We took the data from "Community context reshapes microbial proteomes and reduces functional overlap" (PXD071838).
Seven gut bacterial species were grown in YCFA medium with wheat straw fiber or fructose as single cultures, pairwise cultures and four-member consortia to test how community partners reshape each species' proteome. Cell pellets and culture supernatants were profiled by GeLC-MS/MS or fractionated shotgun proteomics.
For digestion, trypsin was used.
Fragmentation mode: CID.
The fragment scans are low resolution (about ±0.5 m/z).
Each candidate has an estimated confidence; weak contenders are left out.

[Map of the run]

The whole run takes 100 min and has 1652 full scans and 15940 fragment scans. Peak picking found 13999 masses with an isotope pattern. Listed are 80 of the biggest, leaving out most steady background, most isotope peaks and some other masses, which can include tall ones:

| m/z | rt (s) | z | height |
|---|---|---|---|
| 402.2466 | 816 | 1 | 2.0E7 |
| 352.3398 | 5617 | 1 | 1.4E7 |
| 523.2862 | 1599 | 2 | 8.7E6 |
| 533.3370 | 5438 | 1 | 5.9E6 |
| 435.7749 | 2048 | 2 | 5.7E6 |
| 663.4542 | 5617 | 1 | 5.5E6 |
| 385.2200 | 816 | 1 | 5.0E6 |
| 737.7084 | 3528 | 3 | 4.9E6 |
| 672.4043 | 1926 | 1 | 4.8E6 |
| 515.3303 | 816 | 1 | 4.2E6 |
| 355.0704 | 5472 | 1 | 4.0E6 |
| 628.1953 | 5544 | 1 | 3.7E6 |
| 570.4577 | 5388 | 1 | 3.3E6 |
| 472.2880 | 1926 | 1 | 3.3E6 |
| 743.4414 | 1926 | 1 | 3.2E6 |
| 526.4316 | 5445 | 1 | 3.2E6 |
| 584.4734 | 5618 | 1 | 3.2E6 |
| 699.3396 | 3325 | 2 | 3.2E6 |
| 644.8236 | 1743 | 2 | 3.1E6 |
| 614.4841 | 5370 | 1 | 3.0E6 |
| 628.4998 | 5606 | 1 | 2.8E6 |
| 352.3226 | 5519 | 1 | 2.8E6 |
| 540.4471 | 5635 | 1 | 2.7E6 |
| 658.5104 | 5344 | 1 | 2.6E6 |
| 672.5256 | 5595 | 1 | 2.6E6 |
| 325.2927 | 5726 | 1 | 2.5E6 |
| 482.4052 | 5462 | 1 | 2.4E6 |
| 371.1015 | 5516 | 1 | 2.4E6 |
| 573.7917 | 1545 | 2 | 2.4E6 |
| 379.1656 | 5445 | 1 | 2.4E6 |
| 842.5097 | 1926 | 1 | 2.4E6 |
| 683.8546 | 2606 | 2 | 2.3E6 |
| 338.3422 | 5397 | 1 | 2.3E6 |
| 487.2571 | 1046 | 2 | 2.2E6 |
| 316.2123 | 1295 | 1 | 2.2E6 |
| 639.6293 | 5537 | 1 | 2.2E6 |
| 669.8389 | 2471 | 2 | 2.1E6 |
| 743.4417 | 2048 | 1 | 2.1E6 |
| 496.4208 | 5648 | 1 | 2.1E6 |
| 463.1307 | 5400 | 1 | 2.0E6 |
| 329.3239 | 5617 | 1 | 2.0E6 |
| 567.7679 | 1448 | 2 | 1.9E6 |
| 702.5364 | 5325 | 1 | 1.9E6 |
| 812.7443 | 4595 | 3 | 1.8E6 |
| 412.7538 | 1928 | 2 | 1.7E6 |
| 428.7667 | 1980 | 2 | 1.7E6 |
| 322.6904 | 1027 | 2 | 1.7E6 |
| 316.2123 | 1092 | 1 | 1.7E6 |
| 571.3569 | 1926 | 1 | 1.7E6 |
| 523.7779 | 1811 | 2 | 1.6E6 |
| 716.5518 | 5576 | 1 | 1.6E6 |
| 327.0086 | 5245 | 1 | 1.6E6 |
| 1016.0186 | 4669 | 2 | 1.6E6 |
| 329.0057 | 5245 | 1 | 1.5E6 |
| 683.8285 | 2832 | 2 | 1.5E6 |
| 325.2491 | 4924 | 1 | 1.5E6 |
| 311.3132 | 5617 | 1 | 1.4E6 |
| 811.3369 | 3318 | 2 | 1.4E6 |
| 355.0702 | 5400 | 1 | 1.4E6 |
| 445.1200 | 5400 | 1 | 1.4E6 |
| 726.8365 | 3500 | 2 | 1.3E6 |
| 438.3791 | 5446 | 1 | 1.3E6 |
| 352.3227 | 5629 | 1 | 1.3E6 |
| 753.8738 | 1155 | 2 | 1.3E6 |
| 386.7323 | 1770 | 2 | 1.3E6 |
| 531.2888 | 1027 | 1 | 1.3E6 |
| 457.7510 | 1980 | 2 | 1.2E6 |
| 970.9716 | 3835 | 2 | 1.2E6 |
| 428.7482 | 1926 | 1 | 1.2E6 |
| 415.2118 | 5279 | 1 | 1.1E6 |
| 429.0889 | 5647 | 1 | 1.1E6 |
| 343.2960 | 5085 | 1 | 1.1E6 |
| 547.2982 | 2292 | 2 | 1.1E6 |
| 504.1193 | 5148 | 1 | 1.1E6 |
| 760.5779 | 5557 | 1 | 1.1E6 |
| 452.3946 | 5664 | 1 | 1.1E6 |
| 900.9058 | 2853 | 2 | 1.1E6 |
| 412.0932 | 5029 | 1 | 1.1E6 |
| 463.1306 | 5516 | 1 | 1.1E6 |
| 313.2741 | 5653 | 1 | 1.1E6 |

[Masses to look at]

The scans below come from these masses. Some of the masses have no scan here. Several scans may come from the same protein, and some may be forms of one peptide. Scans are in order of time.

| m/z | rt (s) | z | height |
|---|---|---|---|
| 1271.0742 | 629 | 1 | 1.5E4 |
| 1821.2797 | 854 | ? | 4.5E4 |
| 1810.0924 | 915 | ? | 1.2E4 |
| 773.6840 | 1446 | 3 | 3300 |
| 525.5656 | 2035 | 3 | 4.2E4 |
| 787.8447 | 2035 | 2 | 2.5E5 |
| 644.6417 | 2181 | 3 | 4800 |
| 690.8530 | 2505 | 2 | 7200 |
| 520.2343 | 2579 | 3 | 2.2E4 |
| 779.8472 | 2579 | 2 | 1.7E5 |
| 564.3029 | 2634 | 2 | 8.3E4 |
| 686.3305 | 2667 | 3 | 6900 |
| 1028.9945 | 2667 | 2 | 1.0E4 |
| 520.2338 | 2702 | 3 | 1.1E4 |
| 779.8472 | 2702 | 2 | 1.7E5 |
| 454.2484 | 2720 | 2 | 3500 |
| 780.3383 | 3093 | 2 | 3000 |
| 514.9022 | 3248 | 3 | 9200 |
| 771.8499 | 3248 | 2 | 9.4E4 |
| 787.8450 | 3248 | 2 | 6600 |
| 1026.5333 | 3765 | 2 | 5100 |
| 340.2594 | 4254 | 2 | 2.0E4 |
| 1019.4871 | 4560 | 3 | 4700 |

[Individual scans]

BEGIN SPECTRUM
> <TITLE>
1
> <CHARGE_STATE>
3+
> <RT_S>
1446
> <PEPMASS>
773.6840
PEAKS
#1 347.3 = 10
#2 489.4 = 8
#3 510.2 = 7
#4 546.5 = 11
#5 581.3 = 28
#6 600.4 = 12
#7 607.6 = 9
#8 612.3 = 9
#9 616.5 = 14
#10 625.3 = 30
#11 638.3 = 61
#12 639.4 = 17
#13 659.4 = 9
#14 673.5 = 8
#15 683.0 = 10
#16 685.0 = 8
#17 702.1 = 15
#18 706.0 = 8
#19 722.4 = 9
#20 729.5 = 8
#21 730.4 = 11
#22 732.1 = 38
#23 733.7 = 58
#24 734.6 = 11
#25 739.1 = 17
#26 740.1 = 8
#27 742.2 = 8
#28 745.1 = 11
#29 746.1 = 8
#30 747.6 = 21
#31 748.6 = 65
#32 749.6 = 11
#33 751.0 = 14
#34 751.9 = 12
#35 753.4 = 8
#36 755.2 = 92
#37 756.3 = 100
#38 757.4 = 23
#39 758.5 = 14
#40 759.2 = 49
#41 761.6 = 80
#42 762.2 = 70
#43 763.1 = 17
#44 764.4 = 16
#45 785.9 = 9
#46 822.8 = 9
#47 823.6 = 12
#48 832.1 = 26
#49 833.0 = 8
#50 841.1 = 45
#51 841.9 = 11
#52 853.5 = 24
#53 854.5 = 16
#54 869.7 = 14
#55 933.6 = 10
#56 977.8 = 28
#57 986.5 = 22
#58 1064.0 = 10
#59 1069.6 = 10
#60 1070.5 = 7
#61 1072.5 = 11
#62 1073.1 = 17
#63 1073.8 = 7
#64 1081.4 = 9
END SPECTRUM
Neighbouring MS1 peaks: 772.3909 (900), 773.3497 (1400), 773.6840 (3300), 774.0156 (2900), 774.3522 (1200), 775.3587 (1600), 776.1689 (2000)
What it could be:
  SASSRPAFEGTSADTSQGSM[Oxidation]TAR at M+1	firm, 99%
From: DNA segregation ATPase FtsK/SpoIIIE, S-DNA-T family (SAMN02745229_00058, A0A1M5PPT2, Butyrivibrio fibrisolvens)
Marked peaks:
347.3  y(3)
581.3  y(5)
638.3  y(6)
853.5  y(8)
1069.6  y(10)
489.4  b(5)
933.6  b(9)
546.5  b(11)²⁺
625.3  b(13)²⁺
683.0  b(14)²⁺
733.7  b(15)²⁺
841.1  b(17)²⁺
869.7  b(18)²⁺
986.5  b(20)²⁺
1072.5  b(22)²⁺
854.5  y(8)+i
1070.5  y(10)+i

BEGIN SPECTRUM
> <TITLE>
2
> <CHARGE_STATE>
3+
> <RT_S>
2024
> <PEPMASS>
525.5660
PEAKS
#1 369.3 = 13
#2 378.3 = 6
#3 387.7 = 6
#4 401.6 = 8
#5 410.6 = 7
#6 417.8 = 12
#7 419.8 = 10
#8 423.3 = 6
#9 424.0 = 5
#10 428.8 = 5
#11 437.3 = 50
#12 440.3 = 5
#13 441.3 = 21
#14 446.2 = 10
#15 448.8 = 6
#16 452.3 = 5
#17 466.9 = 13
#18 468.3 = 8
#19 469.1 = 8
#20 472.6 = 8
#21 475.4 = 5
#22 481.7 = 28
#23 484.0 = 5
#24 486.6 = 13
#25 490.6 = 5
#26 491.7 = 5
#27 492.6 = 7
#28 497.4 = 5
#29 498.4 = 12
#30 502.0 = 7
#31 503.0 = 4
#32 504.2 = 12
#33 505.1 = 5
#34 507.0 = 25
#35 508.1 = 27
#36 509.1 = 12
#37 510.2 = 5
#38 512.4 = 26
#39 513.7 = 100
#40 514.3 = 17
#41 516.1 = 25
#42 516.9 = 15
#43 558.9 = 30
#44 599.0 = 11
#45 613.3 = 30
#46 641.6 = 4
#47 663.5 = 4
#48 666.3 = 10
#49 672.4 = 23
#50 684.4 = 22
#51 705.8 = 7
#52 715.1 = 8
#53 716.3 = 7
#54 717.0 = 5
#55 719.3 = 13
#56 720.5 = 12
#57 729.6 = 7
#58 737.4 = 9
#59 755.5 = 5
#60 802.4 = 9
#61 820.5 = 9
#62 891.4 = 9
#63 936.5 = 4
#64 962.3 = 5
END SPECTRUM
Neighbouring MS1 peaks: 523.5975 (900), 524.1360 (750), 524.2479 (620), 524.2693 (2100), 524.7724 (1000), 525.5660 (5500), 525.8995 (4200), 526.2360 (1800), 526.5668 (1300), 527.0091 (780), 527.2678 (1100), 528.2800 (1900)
What it could be:
  VNM[Oxidation]GDDATAATAFM[Oxidation]K	firm, 99%
From: Listeria/Bacterioides repeat-containing protein (SAMN02745229_03511, A0A1M6DFM6, Butyrivibrio fibrisolvens)
Marked peaks:
441.3  y(3)
512.4  y(4)
613.3  y(5)
684.4  y(6)
755.5  y(7)
378.3  y(7)²⁺
428.8  y(8)²⁺
719.3  b(7)
820.5  b(8)
891.4  b(9)
446.2  b(9)²⁺
481.7  b(10)²⁺
715.1  b(14)²⁺
666.3  y(6)-H2O
737.4  y(7)-H2O
672.4  y(13)-H2O²⁺
437.3  b(9)-H2O²⁺
558.9  b(12)-H2O²⁺

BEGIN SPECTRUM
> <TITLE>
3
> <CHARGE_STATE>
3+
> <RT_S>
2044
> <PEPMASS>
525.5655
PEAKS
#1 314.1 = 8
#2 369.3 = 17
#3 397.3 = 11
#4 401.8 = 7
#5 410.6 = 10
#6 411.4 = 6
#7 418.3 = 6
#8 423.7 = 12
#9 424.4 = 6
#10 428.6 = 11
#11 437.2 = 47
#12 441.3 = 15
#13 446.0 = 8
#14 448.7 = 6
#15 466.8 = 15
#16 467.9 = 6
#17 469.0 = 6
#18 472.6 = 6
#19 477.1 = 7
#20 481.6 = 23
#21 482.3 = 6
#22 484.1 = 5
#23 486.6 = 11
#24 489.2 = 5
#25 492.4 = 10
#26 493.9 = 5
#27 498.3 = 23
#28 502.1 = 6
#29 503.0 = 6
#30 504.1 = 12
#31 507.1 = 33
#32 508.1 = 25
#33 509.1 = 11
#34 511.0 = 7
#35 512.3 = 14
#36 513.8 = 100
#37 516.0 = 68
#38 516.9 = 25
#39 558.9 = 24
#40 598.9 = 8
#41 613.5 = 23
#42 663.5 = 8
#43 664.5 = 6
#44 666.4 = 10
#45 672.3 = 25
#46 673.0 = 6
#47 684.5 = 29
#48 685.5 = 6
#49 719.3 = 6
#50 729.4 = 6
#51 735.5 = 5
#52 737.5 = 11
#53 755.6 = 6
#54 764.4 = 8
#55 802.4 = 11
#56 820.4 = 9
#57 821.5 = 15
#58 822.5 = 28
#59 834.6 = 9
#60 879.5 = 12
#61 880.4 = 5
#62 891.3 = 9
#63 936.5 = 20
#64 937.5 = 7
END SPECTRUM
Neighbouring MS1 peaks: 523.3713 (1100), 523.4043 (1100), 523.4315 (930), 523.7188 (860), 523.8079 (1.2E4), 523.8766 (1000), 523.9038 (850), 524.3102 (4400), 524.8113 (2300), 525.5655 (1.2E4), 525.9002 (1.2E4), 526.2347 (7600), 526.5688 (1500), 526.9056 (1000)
The same precursor as scan 2 and at about the same time. Shared peaks include scan 2's b(7), b(8), b(9), y(3), y(4), y(5), y(6) and y(7).
What it could be:
  VNM[Oxidation]GDDATAATAFM[Oxidation]K	firm, 99%
From: Listeria/Bacterioides repeat-containing protein (SAMN02745229_03511, A0A1M6DFM6, Butyrivibrio fibrisolvens)
Marked peaks:
441.3  y(3)
512.3  y(4)
613.5  y(5)
684.5  y(6)
755.6  y(7)
418.3  b(4)
719.3  b(7)
820.4  b(8)
410.6  b(8)²⁺
891.3  b(9)
666.4  y(6)-H2O
802.4  b(8)-H2O
437.2  b(9)-H2O²⁺
558.9  b(12)-H2O²⁺
685.5  y(6)+i

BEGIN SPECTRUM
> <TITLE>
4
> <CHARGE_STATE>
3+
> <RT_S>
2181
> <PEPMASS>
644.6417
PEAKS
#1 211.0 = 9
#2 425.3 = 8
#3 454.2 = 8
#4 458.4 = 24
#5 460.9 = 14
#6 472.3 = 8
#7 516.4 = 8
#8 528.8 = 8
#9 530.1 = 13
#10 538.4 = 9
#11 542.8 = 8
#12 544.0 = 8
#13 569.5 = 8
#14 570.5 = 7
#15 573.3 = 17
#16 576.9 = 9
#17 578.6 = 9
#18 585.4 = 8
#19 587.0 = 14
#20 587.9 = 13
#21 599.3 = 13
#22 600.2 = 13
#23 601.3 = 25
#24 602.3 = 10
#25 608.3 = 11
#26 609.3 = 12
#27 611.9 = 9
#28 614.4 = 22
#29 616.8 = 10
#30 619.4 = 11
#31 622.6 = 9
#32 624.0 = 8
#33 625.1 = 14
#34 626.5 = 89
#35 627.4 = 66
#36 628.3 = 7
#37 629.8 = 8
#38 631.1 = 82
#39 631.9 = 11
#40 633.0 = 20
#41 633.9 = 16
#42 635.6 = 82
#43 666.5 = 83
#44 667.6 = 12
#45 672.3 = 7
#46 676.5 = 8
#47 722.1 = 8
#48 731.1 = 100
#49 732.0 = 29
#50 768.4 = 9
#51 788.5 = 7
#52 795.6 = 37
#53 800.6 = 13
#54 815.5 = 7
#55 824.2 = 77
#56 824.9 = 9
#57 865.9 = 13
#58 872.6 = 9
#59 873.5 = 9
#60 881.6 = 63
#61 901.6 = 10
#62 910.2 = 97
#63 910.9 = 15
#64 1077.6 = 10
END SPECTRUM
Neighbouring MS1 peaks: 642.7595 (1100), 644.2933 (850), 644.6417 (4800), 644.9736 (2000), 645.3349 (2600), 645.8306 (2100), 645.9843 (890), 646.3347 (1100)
What it could be:
  LGDGEEAPNETRPDIYR	firm, 98%
From: Glucose-1-phosphate adenylyltransferase (glgC, A0A1M5XXM6, Butyrivibrio fibrisolvens)
Marked peaks:
460.9  y(7)²⁺
631.1  y(10)²⁺
666.5  y(11)²⁺
731.1  y(12)²⁺
795.6  y(13)²⁺
824.2  y(14)²⁺
881.6  y(15)²⁺
910.2  y(16)²⁺
472.3  b(5)
601.3  b(6)
672.3  b(7)
635.6  b(12)²⁺
454.2  b(5)-H2O
626.5  b(12)-H2O²⁺
573.3  a(6) or y(9)-H2O²⁺
602.3  b(6)+i

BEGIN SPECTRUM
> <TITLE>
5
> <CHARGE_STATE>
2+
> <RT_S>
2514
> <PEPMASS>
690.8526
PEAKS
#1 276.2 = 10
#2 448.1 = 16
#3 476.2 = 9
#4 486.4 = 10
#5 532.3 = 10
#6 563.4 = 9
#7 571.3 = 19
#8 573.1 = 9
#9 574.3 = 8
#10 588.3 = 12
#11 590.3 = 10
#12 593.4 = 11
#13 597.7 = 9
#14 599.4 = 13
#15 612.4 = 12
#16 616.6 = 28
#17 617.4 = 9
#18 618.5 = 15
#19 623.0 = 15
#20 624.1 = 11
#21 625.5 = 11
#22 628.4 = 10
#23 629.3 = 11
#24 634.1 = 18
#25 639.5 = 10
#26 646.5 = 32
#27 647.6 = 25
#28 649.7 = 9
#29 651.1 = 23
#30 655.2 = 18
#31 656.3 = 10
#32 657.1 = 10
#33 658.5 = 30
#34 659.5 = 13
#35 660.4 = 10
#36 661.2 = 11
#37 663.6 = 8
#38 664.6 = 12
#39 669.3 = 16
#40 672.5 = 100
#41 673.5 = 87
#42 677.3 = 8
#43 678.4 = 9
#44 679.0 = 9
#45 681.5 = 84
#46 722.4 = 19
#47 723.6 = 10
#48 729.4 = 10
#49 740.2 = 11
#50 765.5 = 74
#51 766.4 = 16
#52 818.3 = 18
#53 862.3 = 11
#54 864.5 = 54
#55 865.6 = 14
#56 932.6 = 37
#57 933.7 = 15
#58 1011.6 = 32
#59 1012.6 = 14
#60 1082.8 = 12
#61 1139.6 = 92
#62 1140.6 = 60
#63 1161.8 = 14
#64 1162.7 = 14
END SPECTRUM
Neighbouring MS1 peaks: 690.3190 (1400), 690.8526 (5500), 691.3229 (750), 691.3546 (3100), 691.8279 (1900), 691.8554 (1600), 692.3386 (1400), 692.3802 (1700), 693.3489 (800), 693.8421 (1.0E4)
What it could be:
  LQGAFVSDSEISK	firm, 99%
From: DNA segregation ATPase FtsK/SpoIIIE, S-DNA-T family (SAMN02745229_00058, A0A1M5PPT2, Butyrivibrio fibrisolvens)
Marked peaks:
476.2  y(4)
563.4  y(5)
678.4  y(6)
765.5  y(7)
864.5  y(8)
1011.6  y(9)
1139.6  y(11)
818.3  b(8)
599.4  b(6)-NH3
681.5  precursor-H2O²⁺
766.4  y(7)+i
865.6  y(8)+i
1012.6  y(9)+i
1140.6  y(11)+i

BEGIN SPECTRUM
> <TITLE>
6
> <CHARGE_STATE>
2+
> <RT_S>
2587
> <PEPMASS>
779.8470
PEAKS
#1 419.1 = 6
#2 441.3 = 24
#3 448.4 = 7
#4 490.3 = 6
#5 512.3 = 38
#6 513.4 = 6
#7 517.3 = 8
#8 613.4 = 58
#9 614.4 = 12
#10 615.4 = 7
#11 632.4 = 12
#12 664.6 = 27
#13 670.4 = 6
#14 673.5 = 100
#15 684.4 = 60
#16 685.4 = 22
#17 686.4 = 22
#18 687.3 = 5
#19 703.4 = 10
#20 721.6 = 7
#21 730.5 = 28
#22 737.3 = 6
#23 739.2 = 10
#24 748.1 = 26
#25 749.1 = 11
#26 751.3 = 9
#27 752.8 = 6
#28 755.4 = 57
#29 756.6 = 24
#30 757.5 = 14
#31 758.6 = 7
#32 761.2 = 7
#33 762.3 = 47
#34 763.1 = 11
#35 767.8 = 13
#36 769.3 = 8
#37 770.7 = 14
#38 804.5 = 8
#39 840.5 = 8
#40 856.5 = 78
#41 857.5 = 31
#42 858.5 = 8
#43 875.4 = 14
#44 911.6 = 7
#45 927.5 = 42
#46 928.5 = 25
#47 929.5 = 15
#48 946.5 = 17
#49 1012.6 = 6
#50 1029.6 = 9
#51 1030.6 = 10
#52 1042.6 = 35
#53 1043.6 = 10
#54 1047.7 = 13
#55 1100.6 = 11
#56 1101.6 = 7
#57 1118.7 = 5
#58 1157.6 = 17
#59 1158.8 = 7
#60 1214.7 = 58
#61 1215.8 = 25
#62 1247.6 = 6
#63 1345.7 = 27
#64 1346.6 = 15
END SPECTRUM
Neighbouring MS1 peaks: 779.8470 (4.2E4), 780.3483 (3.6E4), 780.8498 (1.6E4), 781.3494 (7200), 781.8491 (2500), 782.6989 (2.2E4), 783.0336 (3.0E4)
Relative to scan 3, this peptide measures about 16.00 Da lighter. Shared peaks include scan 3's y(3), y(4), y(5), y(6) and y(7). Moved by the same mass: that scan's b(7) to 703.4, b(8) to 804.5, b(9) to 875.4.
What it could be:
  VNMGDDATAATAFM[Oxidation]K	firm, 99%
From: Listeria/Bacterioides repeat-containing protein (SAMN02745229_03511, A0A1M6DFM6, Butyrivibrio fibrisolvens)
Marked peaks:
441.3  y(3)
512.3  y(4)
613.4  y(5)
684.4  y(6)
755.4  y(7)
856.5  y(8)
927.5  y(9)
1042.6  y(10)
1157.6  y(11)
1214.7  y(12)
1345.7  y(13)
673.5  y(13)²⁺
730.5  y(14)²⁺
517.3  b(5)
632.4  b(6)
703.4  b(7)
804.5  b(8)
875.4  b(9)
946.5  b(10)
1047.7  b(11)
1118.7  b(12)
664.6  y(13)-H2O²⁺
721.6  y(14)-H2O²⁺
1030.6  b(11)-NH3
1100.6  b(12)-H2O
1247.6  b(13)-H2O
770.7  precursor-H2O²⁺
513.4  y(4)+i
756.6  y(7)+i
857.5  y(8)+i
928.5  y(9)+i
1043.6  y(10)+i
1158.8  y(11)+i
1215.8  y(12)+i
1346.6  y(13)+i

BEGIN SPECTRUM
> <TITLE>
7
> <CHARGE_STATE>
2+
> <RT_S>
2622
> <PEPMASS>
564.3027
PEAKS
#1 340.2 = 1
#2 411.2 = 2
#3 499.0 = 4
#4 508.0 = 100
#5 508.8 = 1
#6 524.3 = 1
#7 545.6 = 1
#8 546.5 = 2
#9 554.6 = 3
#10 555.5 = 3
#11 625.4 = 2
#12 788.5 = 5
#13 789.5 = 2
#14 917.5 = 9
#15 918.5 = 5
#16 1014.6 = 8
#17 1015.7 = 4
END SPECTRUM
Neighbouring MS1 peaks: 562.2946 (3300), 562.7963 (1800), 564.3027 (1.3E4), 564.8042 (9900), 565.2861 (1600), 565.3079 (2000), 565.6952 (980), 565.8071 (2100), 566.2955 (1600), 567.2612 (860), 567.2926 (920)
What it could be:
  IPEYTLTYK	firm, 99%
From: Listeria/Bacterioides repeat-containing protein (SAMN02745229_03511, A0A1M6DFM6, Butyrivibrio fibrisolvens)
Marked peaks:
411.2  y(3)
625.4  y(5)
788.5  y(6)
917.5  y(7)
1014.6  y(8)
508.0  y(8)²⁺
499.0  y(8)-H2O²⁺
555.5  precursor-H2O²⁺
789.5  y(6)+i
918.5  y(7)+i
1015.7  y(8)+i

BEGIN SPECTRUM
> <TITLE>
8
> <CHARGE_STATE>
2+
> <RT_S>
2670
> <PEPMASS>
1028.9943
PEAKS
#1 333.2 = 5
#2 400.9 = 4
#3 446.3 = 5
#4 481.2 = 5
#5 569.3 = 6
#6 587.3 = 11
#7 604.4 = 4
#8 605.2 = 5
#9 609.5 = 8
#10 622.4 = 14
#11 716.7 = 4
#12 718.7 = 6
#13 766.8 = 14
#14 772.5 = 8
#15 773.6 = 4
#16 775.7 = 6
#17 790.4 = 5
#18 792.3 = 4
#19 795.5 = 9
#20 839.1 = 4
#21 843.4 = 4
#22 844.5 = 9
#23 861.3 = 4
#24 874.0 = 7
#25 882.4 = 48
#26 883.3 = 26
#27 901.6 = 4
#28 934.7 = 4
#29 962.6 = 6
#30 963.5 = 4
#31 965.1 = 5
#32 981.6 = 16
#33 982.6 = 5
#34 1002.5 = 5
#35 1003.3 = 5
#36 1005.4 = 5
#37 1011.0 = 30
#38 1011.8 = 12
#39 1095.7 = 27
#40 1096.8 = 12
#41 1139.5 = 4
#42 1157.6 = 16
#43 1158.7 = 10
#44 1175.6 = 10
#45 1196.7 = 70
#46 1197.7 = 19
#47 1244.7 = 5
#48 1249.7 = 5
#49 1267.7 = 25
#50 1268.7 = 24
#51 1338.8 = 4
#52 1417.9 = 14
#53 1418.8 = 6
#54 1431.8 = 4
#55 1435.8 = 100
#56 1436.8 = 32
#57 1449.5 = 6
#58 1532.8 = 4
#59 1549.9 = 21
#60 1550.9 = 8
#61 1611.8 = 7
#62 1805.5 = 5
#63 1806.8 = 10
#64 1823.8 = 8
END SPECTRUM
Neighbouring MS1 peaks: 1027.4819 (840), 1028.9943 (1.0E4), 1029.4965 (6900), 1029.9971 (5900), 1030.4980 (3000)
What it could be:
  EYSGANPAATNVSGEYIVSK	firm, 99%
From: Listeria/Bacterioides repeat-containing protein (SAMN02745229_03511, A0A1M6DFM6, Butyrivibrio fibrisolvens)
Marked peaks:
333.2  y(3)
446.3  y(4)
609.5  y(5)
795.5  y(7)
882.4  y(8)
981.6  y(9)
1095.7  y(10)
1196.7  y(11)
1267.7  y(12)
1338.8  y(13)
1435.8  y(14)
1549.9  y(15)
775.7  y(15)²⁺
622.4  b(6)
790.4  b(8)
861.3  b(9)
962.6  b(10)
1175.6  b(12)
1611.8  b(16)
1823.8  b(18)
1249.7  y(12)-H2O
1417.9  y(14)-H2O
1532.8  y(15)-NH3
874.0  y(18)-H2O²⁺
604.4  b(6)-H2O
605.2  b(6)-NH3
772.5  b(8)-H2O
843.4  b(9)-H2O
844.5  b(9)-NH3
1157.6  b(12)-H2O
1244.7  b(13)-H2O
1431.8  b(15)-NH3
1806.8  b(18)-NH3
773.6  b(8)-H2O+i
883.3  y(8)+i
982.6  y(9)+i
1096.8  y(10)+i
1158.7  b(12)-H2O+i
1197.7  y(11)+i
1268.7  y(12)+i
1436.8  y(14)+i
1550.9  y(15)+i

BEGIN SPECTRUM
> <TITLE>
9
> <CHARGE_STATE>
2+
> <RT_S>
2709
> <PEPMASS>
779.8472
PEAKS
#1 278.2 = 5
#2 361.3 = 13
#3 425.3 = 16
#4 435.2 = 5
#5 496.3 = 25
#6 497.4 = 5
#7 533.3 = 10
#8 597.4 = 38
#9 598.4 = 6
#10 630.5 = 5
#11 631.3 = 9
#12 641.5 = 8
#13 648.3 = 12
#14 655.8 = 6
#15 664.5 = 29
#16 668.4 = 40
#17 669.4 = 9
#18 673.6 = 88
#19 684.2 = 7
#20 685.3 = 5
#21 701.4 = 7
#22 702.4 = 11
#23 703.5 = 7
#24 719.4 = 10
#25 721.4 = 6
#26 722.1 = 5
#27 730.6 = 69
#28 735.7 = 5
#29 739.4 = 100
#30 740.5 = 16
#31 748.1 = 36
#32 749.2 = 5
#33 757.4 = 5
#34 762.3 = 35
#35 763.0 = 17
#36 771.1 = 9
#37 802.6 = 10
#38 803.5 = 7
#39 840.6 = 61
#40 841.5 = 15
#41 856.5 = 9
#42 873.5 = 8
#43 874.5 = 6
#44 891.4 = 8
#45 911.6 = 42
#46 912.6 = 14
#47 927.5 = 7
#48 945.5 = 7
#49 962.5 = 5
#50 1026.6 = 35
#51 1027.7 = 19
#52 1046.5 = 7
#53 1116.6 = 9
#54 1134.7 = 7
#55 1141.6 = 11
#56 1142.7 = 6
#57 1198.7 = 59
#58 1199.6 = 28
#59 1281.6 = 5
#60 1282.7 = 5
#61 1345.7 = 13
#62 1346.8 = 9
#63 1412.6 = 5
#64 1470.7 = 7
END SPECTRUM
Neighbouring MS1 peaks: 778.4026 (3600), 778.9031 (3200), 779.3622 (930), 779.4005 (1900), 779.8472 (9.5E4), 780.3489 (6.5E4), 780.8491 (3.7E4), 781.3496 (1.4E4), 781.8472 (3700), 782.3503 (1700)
Same precursor as scan 6, but 2 min later. A modification may sit on another residue here, which would move the fragments between the two sites. Recurring here: that scan's y(13), y(13)²⁺ and y(14)²⁺.
What it could be:
  VNM[Oxidation]GDDATAATAFMK	firm, 99%
From: Listeria/Bacterioides repeat-containing protein (SAMN02745229_03511, A0A1M6DFM6, Butyrivibrio fibrisolvens)
Marked peaks:
278.2  y(2)
425.3  y(3)
496.3  y(4)
597.4  y(5)
668.4  y(6)
739.4  y(7)
840.6  y(8)
911.6  y(9)
1026.6  y(10)
1141.6  y(11)
1198.7  y(12)
1345.7  y(13)
673.6  y(13)²⁺
730.6  y(14)²⁺
361.3  b(3)
533.3  b(5)
648.3  b(6)
719.4  b(7)
891.4  b(9)
962.5  b(10)
1134.7  b(12)
1281.6  b(13)
1412.6  b(14)
664.5  y(13)-H2O²⁺
631.3  b(6)-NH3
701.4  b(7)-H2O
702.4  b(7)-NH3
873.5  b(9)-H2O
945.5  b(10)-NH3
1046.5  b(11)-NH3
1116.6  b(12)-H2O
771.1  precursor-H2O²⁺
497.4  y(4)+i
598.4  y(5)+i
669.4  y(6)+i
740.5  y(7)+i
841.5  y(8)+i
912.6  y(9)+i
1027.7  y(10)+i
1142.7  y(11)+i
1199.6  y(12)+i
1282.7  b(13)+i
1346.8  y(13)+i

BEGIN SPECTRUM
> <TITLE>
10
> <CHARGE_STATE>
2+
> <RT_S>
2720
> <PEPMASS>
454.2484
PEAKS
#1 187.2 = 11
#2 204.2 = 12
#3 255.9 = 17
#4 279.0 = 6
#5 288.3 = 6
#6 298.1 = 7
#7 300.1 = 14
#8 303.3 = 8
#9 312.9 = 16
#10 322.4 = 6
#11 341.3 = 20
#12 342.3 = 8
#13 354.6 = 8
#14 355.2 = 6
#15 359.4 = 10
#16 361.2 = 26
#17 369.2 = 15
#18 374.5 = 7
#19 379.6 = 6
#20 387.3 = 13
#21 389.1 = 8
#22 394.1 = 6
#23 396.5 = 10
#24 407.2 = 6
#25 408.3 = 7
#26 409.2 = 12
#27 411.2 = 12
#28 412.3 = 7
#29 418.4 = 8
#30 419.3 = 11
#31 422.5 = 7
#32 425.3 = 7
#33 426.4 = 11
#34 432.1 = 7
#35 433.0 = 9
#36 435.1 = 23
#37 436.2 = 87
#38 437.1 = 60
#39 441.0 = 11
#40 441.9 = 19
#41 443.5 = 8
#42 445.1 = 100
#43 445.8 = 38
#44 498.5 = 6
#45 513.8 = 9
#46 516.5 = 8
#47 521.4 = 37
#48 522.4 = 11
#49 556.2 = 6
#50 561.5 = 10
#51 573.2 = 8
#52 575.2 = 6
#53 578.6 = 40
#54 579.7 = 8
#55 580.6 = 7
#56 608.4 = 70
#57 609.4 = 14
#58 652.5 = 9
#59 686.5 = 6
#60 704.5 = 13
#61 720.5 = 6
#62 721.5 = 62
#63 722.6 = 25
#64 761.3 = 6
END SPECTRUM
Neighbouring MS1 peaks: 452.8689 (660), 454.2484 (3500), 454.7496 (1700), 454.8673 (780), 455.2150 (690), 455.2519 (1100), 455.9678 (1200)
What it could be:
  ADLSFAVGK	firm, 99%
From: DNA segregation ATPase FtsK/SpoIIIE, S-DNA-T family (SAMN02745229_00058, A0A1M5PPT2, Butyrivibrio fibrisolvens)
Marked peaks:
204.2  y(2)
303.3  y(3)
521.4  y(5)
608.4  y(6)
721.5  y(7)
187.2  b(2)
300.1  b(3)
387.3  b(4)
704.5  b(7)
369.2  b(4)-H2O
686.5  b(7)-H2O
445.1  precursor-H2O²⁺
522.4  y(5)+i
609.4  y(6)+i
722.6  y(7)+i

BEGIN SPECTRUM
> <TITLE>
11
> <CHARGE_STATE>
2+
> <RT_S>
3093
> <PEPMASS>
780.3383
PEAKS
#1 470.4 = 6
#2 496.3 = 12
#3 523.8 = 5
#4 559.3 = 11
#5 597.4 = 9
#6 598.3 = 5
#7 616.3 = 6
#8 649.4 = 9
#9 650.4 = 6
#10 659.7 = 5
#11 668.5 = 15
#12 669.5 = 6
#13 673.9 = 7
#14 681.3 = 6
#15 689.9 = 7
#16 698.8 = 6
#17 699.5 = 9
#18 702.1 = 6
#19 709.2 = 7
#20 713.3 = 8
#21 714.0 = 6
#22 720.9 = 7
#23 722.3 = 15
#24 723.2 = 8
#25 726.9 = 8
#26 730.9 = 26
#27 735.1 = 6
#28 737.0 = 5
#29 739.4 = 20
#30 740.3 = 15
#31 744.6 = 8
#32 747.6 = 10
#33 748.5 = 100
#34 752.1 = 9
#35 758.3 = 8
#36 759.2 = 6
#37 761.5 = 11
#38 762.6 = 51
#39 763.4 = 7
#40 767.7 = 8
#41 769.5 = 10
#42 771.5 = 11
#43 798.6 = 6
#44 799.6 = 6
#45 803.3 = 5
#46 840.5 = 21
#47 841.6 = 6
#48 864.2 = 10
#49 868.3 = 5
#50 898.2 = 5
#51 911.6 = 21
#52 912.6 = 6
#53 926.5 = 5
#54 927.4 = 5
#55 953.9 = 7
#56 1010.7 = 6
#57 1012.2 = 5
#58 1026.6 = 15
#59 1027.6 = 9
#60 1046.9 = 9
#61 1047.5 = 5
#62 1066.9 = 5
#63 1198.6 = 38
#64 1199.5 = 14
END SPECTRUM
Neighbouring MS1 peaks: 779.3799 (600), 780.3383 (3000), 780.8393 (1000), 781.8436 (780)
Compared with scan 9, this peptide measures about 0.98 Da heavier. Recurring here: that scan's y(5), y(6), y(7), y(8), y(9), y(10), y(12) and y(14)²⁺.
What it could be:
  VN[Deamidated]M[Oxidation]GDDATAATAFMK	fair, 70%
  something unlisted	speculative, 30%
From: Listeria/Bacterioides repeat-containing protein (SAMN02745229_03511, A0A1M6DFM6, Butyrivibrio fibrisolvens), if the peptide is right
Marked peaks:
496.3  y(4)
597.4  y(5)
668.5  y(6)
739.4  y(7)
840.5  y(8)
911.6  y(9)
1026.6  y(10)
1198.6  y(12)
730.9  y(14)²⁺
649.4  b(6)
803.3  b(8)-H2O
1047.5  b(11)-NH3
771.5  precursor-H2O²⁺
669.5  y(6)+i
841.6  y(8)+i
912.6  y(9)+i
1027.6  y(10)+i
1199.5  y(12)+i

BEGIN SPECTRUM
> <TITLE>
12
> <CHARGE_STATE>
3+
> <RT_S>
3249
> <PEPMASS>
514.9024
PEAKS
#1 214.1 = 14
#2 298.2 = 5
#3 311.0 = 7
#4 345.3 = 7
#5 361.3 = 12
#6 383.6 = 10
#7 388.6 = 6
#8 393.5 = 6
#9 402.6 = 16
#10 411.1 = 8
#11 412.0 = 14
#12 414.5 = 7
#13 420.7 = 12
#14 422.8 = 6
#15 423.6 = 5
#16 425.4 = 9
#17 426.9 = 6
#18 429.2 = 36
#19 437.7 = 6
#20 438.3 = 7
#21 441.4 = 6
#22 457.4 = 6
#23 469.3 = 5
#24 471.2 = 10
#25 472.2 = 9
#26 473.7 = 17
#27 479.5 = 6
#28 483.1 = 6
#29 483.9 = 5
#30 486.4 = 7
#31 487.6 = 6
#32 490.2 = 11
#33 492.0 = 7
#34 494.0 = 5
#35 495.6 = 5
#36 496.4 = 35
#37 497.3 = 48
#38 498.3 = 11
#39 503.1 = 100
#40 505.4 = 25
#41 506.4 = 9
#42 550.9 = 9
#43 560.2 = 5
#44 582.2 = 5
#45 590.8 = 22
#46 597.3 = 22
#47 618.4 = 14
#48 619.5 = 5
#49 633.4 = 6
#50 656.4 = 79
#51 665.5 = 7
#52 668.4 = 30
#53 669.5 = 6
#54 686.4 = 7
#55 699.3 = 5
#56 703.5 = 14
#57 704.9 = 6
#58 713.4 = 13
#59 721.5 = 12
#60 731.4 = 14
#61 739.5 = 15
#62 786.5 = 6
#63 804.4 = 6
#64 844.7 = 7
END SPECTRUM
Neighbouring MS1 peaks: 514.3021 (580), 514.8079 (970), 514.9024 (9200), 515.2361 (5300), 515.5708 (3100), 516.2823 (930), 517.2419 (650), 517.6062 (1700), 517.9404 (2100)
Compared with scan 6, this peptide measures about 15.99 Da lighter. Shared peaks include that scan's b(7) and b(8). Moved by the same mass: scan 6's y(3) to 425.4, y(4) to 496.4, y(5) to 597.3, y(6) to 668.4, y(7) to 739.5.
What it could be:
  VNMGDDATAATAFMK	firm, 99%
From: Listeria/Bacterioides repeat-containing protein (SAMN02745229_03511, A0A1M6DFM6, Butyrivibrio fibrisolvens)
Marked peaks:
425.4  y(3)
496.4  y(4)
597.3  y(5)
668.4  y(6)
739.5  y(7)
420.7  y(8)²⁺
665.5  y(13)²⁺
214.1  b(2)
345.3  b(3)
703.5  b(7)
804.4  b(8)
473.7  b(10)²⁺
633.4  b(13)²⁺
361.3  y(7)-H2O²⁺
412.0  y(8)-H2O²⁺
656.4  y(13)-H2O²⁺
713.4  y(14)-H2O²⁺
429.2  b(9)-H2O²⁺
550.9  b(12)-H2O²⁺
669.5  y(6)+i

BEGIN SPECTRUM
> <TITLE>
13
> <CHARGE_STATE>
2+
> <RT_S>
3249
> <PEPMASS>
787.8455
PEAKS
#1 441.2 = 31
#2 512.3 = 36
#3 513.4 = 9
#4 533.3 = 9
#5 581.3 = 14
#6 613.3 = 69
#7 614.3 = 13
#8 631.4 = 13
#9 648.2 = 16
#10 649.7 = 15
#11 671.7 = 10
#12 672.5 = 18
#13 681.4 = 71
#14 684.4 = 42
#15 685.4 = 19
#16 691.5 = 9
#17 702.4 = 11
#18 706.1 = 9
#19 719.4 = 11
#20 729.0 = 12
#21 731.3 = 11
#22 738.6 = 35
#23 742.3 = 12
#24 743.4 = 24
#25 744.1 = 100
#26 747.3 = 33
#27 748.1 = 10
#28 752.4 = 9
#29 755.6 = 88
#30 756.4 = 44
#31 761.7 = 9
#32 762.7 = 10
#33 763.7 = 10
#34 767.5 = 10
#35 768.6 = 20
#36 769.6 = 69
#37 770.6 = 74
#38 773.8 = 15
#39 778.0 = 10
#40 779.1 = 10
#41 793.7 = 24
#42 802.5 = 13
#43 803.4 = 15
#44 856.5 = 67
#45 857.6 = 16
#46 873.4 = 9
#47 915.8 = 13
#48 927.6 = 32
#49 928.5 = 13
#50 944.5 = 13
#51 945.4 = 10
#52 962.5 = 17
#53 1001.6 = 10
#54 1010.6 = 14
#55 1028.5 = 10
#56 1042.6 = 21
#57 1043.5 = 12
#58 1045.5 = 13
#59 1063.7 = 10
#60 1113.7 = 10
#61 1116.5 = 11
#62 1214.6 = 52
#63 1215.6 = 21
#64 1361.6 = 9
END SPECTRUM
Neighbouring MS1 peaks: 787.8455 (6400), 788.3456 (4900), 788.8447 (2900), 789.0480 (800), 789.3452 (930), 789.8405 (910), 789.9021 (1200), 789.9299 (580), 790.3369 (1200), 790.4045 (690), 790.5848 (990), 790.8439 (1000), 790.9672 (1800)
Same neutral mass as scan 2, in a different charge state, but 20 min later. Shared peaks include scan 2's b(7), y(3), y(4), y(5), y(6) and y(7).
What it could be:
  VNM[Oxidation]GDDATAATAFM[Oxidation]K	firm, 99%
From: Listeria/Bacterioides repeat-containing protein (SAMN02745229_03511, A0A1M6DFM6, Butyrivibrio fibrisolvens)
Marked peaks:
441.2  y(3)
512.3  y(4)
613.3  y(5)
684.4  y(6)
755.6  y(7)
856.5  y(8)
927.6  y(9)
1042.6  y(10)
1214.6  y(12)
1361.6  y(13)
681.4  y(13)²⁺
738.6  y(14)²⁺
533.3  b(5)
648.2  b(6)
719.4  b(7)
962.5  b(10)
702.4  b(7)-NH3
802.5  b(8)-H2O
873.4  b(9)-H2O
944.5  b(10)-H2O
1045.5  b(11)-H2O
1116.5  b(12)-H2O
779.1  precursor-H2O²⁺
513.4  y(4)+i
614.3  y(5)+i
685.4  y(6)+i
756.4  y(7)+i
857.6  y(8)+i
928.5  y(9)+i
1043.5  y(10)+i
1215.6  y(12)+i

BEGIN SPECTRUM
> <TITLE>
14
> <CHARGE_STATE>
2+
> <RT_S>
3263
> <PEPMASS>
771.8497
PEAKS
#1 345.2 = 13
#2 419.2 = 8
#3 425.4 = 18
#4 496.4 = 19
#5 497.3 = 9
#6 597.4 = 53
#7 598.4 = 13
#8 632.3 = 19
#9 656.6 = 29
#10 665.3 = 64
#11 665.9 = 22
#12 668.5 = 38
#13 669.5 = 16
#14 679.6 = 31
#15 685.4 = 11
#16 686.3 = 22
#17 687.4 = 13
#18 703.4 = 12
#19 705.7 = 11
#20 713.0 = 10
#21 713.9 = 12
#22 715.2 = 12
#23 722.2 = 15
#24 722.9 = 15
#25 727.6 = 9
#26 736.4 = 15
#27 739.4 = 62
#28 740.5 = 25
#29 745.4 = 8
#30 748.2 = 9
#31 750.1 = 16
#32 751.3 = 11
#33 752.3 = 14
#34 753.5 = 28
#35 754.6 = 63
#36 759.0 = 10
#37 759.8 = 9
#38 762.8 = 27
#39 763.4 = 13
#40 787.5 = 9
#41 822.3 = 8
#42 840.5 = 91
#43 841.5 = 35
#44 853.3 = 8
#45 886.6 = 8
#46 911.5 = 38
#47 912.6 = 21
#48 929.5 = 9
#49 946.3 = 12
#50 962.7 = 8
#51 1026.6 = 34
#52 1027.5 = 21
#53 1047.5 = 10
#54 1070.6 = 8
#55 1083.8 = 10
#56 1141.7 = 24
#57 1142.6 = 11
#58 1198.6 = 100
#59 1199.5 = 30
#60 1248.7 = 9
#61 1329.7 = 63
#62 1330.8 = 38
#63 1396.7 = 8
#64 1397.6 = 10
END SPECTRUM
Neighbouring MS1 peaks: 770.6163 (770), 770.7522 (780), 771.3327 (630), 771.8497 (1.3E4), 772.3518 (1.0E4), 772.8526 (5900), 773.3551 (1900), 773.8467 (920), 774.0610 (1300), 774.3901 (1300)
The same neutral mass as scan 12, in a different charge state and at about the same time. Recurring here: that scan's b(3), b(7), y(3), y(4), y(5), y(6), y(7) and y(13)²⁺.
What it could be:
  VNMGDDATAATAFMK	firm, 99%
From: Listeria/Bacterioides repeat-containing protein (SAMN02745229_03511, A0A1M6DFM6, Butyrivibrio fibrisolvens)
Marked peaks:
425.4  y(3)
496.4  y(4)
597.4  y(5)
668.5  y(6)
739.4  y(7)
840.5  y(8)
911.5  y(9)
1026.6  y(10)
1141.7  y(11)
1198.6  y(12)
1329.7  y(13)
665.3  y(13)²⁺
345.2  b(3)
632.3  b(6)
703.4  b(7)
1047.5  b(11)
1396.7  b(14)
685.4  b(7)-H2O
686.3  b(7)-NH3
787.5  b(8)-NH3
929.5  b(10)-NH3
762.8  precursor-H2O²⁺
598.4  y(5)+i
669.5  y(6)+i
687.4  b(7)-NH3+i
740.5  y(7)+i
841.5  y(8)+i
912.6  y(9)+i
1027.5  y(10)+i
1142.6  y(11)+i
1199.5  y(12)+i
1330.8  y(13)+i

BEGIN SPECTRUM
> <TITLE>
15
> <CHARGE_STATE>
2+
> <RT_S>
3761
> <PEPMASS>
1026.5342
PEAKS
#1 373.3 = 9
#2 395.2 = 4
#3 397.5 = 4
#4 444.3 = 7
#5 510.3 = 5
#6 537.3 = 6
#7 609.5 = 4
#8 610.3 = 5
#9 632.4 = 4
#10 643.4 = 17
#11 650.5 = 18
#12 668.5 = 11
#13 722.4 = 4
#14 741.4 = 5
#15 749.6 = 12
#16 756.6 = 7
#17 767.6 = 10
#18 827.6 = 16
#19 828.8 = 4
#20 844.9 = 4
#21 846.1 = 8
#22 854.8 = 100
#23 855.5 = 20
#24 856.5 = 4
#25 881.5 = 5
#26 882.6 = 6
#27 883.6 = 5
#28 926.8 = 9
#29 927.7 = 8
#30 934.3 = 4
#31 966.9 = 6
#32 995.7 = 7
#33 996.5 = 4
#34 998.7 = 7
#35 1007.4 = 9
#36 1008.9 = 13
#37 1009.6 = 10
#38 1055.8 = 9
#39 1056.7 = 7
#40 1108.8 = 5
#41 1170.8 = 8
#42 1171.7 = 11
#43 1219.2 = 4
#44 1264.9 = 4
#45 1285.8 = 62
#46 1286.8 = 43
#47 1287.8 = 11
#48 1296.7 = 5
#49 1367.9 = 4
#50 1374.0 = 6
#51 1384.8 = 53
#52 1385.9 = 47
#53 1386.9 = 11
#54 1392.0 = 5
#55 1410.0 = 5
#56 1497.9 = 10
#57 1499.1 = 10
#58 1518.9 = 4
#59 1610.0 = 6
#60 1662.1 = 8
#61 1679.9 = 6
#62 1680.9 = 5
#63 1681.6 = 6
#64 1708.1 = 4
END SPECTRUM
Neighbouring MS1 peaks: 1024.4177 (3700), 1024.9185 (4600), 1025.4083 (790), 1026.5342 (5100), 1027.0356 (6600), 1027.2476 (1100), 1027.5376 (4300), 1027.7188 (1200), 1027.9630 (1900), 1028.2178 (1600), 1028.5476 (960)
What it could be:
  ADGTPLIVN[Deamidated]DEVAIQAAPTR	tentative, 55%
  something unlisted	tentative, 45%
From: Listeria/Bacterioides repeat-containing protein (SAMN02745229_03511, A0A1M6DFM6, Butyrivibrio fibrisolvens), if the peptide is right
Marked peaks:
373.3  y(3)
444.3  y(4)
643.4  y(6)
756.6  y(7)
827.6  y(8)
926.8  y(9)
1055.8  y(10)
1170.8  y(11)
1285.8  y(12)
1384.8  y(13)
1497.9  y(14)
1708.1  y(16)
854.8  y(16)²⁺
668.5  b(7)
767.6  b(8)
882.6  b(9)
1296.7  b(13)
1679.9  b(17)
1367.9  y(13)-NH3
537.3  b(6)-H2O
650.5  b(7)-H2O
1392.0  b(14)-H2O
1662.1  b(17)-H2O
749.6  b(8)-H2O or y(14)²⁺
828.8  y(8)+i
1286.8  y(12)+i
1385.9  y(13)+i
1499.1  y(14)+i
1680.9  b(17)+i

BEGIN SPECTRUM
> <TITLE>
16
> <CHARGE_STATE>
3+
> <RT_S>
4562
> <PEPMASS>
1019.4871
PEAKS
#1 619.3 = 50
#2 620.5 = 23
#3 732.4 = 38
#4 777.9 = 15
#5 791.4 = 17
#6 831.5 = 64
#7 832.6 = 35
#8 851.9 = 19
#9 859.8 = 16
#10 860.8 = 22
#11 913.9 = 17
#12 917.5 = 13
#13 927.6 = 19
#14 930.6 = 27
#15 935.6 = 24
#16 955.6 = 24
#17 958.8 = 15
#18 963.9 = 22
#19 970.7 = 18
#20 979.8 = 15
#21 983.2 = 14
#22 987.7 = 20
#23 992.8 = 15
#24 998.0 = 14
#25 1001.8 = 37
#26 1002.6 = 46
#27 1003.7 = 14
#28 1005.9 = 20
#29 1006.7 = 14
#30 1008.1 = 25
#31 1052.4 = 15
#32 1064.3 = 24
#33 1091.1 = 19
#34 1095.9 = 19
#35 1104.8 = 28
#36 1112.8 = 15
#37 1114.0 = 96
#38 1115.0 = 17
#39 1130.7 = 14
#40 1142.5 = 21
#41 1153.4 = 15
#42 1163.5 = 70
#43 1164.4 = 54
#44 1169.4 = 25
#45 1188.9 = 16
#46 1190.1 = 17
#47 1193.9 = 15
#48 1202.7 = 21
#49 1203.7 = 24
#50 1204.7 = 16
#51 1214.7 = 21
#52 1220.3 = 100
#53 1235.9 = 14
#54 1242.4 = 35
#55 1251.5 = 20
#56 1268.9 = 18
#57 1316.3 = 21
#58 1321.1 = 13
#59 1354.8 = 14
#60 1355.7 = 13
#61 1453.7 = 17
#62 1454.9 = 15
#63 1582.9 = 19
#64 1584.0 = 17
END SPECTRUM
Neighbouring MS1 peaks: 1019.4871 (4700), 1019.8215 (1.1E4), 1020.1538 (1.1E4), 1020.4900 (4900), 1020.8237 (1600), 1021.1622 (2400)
What it could be:
  AAATLQGYTFSGWVEEGTGEAVVIDENNK	good, 90%
From: Listeria/Bacterioides repeat-containing protein (SAMN02745229_03511, A0A1M6DFM6, Butyrivibrio fibrisolvens)
Marked peaks:
619.3  y(5)
732.4  y(6)
831.5  y(7)
930.6  y(8)
1130.7  y(10)
851.9  y(16)²⁺
1251.5  y(23)²⁺
1354.8  b(13)
1582.9  b(15)
935.6  b(18)²⁺
1064.3  b(21)²⁺
1114.0  b(22)²⁺
1163.5  b(23)²⁺
1242.4  y(23)-H2O²⁺
832.6  y(7)+i
1355.7  b(13)+i
1584.0  b(15)+i

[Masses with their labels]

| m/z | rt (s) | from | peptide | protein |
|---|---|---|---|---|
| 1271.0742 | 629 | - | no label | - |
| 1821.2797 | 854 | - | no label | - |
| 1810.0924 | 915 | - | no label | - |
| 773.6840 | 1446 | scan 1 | SASSRPAFEGTSADTSQGSM[Oxidation]TAR at M+1 | DNA segregation ATPase FtsK/SpoIIIE, S-DNA-T family (A0A1M5PPT2) |
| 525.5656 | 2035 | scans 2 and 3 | VNM[Oxidation]GDDATAATAFM[Oxidation]K | Listeria/Bacterioides repeat-containing protein (A0A1M6DFM6) |
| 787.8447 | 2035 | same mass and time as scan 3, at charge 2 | VNM[Oxidation]GDDATAATAFM[Oxidation]K | Listeria/Bacterioides repeat-containing protein (A0A1M6DFM6) |
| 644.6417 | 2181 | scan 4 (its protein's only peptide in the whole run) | LGDGEEAPNETRPDIYR | glgC (rests on one peptide) |
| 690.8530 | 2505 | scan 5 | LQGAFVSDSEISK | DNA segregation ATPase FtsK/SpoIIIE, S-DNA-T family (A0A1M5PPT2) |
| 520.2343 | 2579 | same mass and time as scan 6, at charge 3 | VNMGDDATAATAFM[Oxidation]K | Listeria/Bacterioides repeat-containing protein (A0A1M6DFM6) |
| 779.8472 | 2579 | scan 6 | VNMGDDATAATAFM[Oxidation]K | Listeria/Bacterioides repeat-containing protein (A0A1M6DFM6) |
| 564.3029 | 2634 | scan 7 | IPEYTLTYK | Listeria/Bacterioides repeat-containing protein (A0A1M6DFM6) |
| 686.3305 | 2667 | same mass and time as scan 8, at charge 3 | EYSGANPAATNVSGEYIVSK | Listeria/Bacterioides repeat-containing protein (A0A1M6DFM6) |
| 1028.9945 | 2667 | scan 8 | EYSGANPAATNVSGEYIVSK | Listeria/Bacterioides repeat-containing protein (A0A1M6DFM6) |
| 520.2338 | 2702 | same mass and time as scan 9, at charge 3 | VNM[Oxidation]GDDATAATAFMK | Listeria/Bacterioides repeat-containing protein (A0A1M6DFM6) |
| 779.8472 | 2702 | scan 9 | VNM[Oxidation]GDDATAATAFMK | Listeria/Bacterioides repeat-containing protein (A0A1M6DFM6) |
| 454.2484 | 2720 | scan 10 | ADLSFAVGK | DNA segregation ATPase FtsK/SpoIIIE, S-DNA-T family (A0A1M5PPT2) |
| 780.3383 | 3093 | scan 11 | VN[Deamidated]M[Oxidation]GDDATAATAFMK (uncertain) | Listeria/Bacterioides repeat-containing protein (A0A1M6DFM6), if the peptide is right |
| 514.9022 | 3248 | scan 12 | VNMGDDATAATAFMK | Listeria/Bacterioides repeat-containing protein (A0A1M6DFM6) |
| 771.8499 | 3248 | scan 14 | VNMGDDATAATAFMK | Listeria/Bacterioides repeat-containing protein (A0A1M6DFM6) |
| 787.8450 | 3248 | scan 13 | VNM[Oxidation]GDDATAATAFM[Oxidation]K | Listeria/Bacterioides repeat-containing protein (A0A1M6DFM6) |
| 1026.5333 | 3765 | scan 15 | ADGTPLIVN[Deamidated]DEVAIQAAPTR (uncertain) | Listeria/Bacterioides repeat-containing protein (A0A1M6DFM6), if the peptide is right |
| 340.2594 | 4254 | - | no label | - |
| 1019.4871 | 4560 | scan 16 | AAATLQGYTFSGWVEEGTGEAVVIDENNK | Listeria/Bacterioides repeat-containing protein (A0A1M6DFM6) |

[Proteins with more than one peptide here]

- Scans 1, 5 and 10: 3 peptides of DNA segregation ATPase FtsK/SpoIIIE, S-DNA-T family (SAMN02745229_00058, A0A1M5PPT2, Butyrivibrio fibrisolvens). These scans cover residues 498-520, 657-665 and 894-906 of its 1023 residues.
- Scans 2, 3, 6, 7, 8, 9, 12, 13, 14 and 16: 4 peptides of Listeria/Bacterioides repeat-containing protein (SAMN02745229_03511, A0A1M6DFM6, Butyrivibrio fibrisolvens). These scans cover residues 1489-1503, 1557-1565, 1569-1588 and 1602-1630 of its 1639 residues. Scans 11 and 15 may belong here too.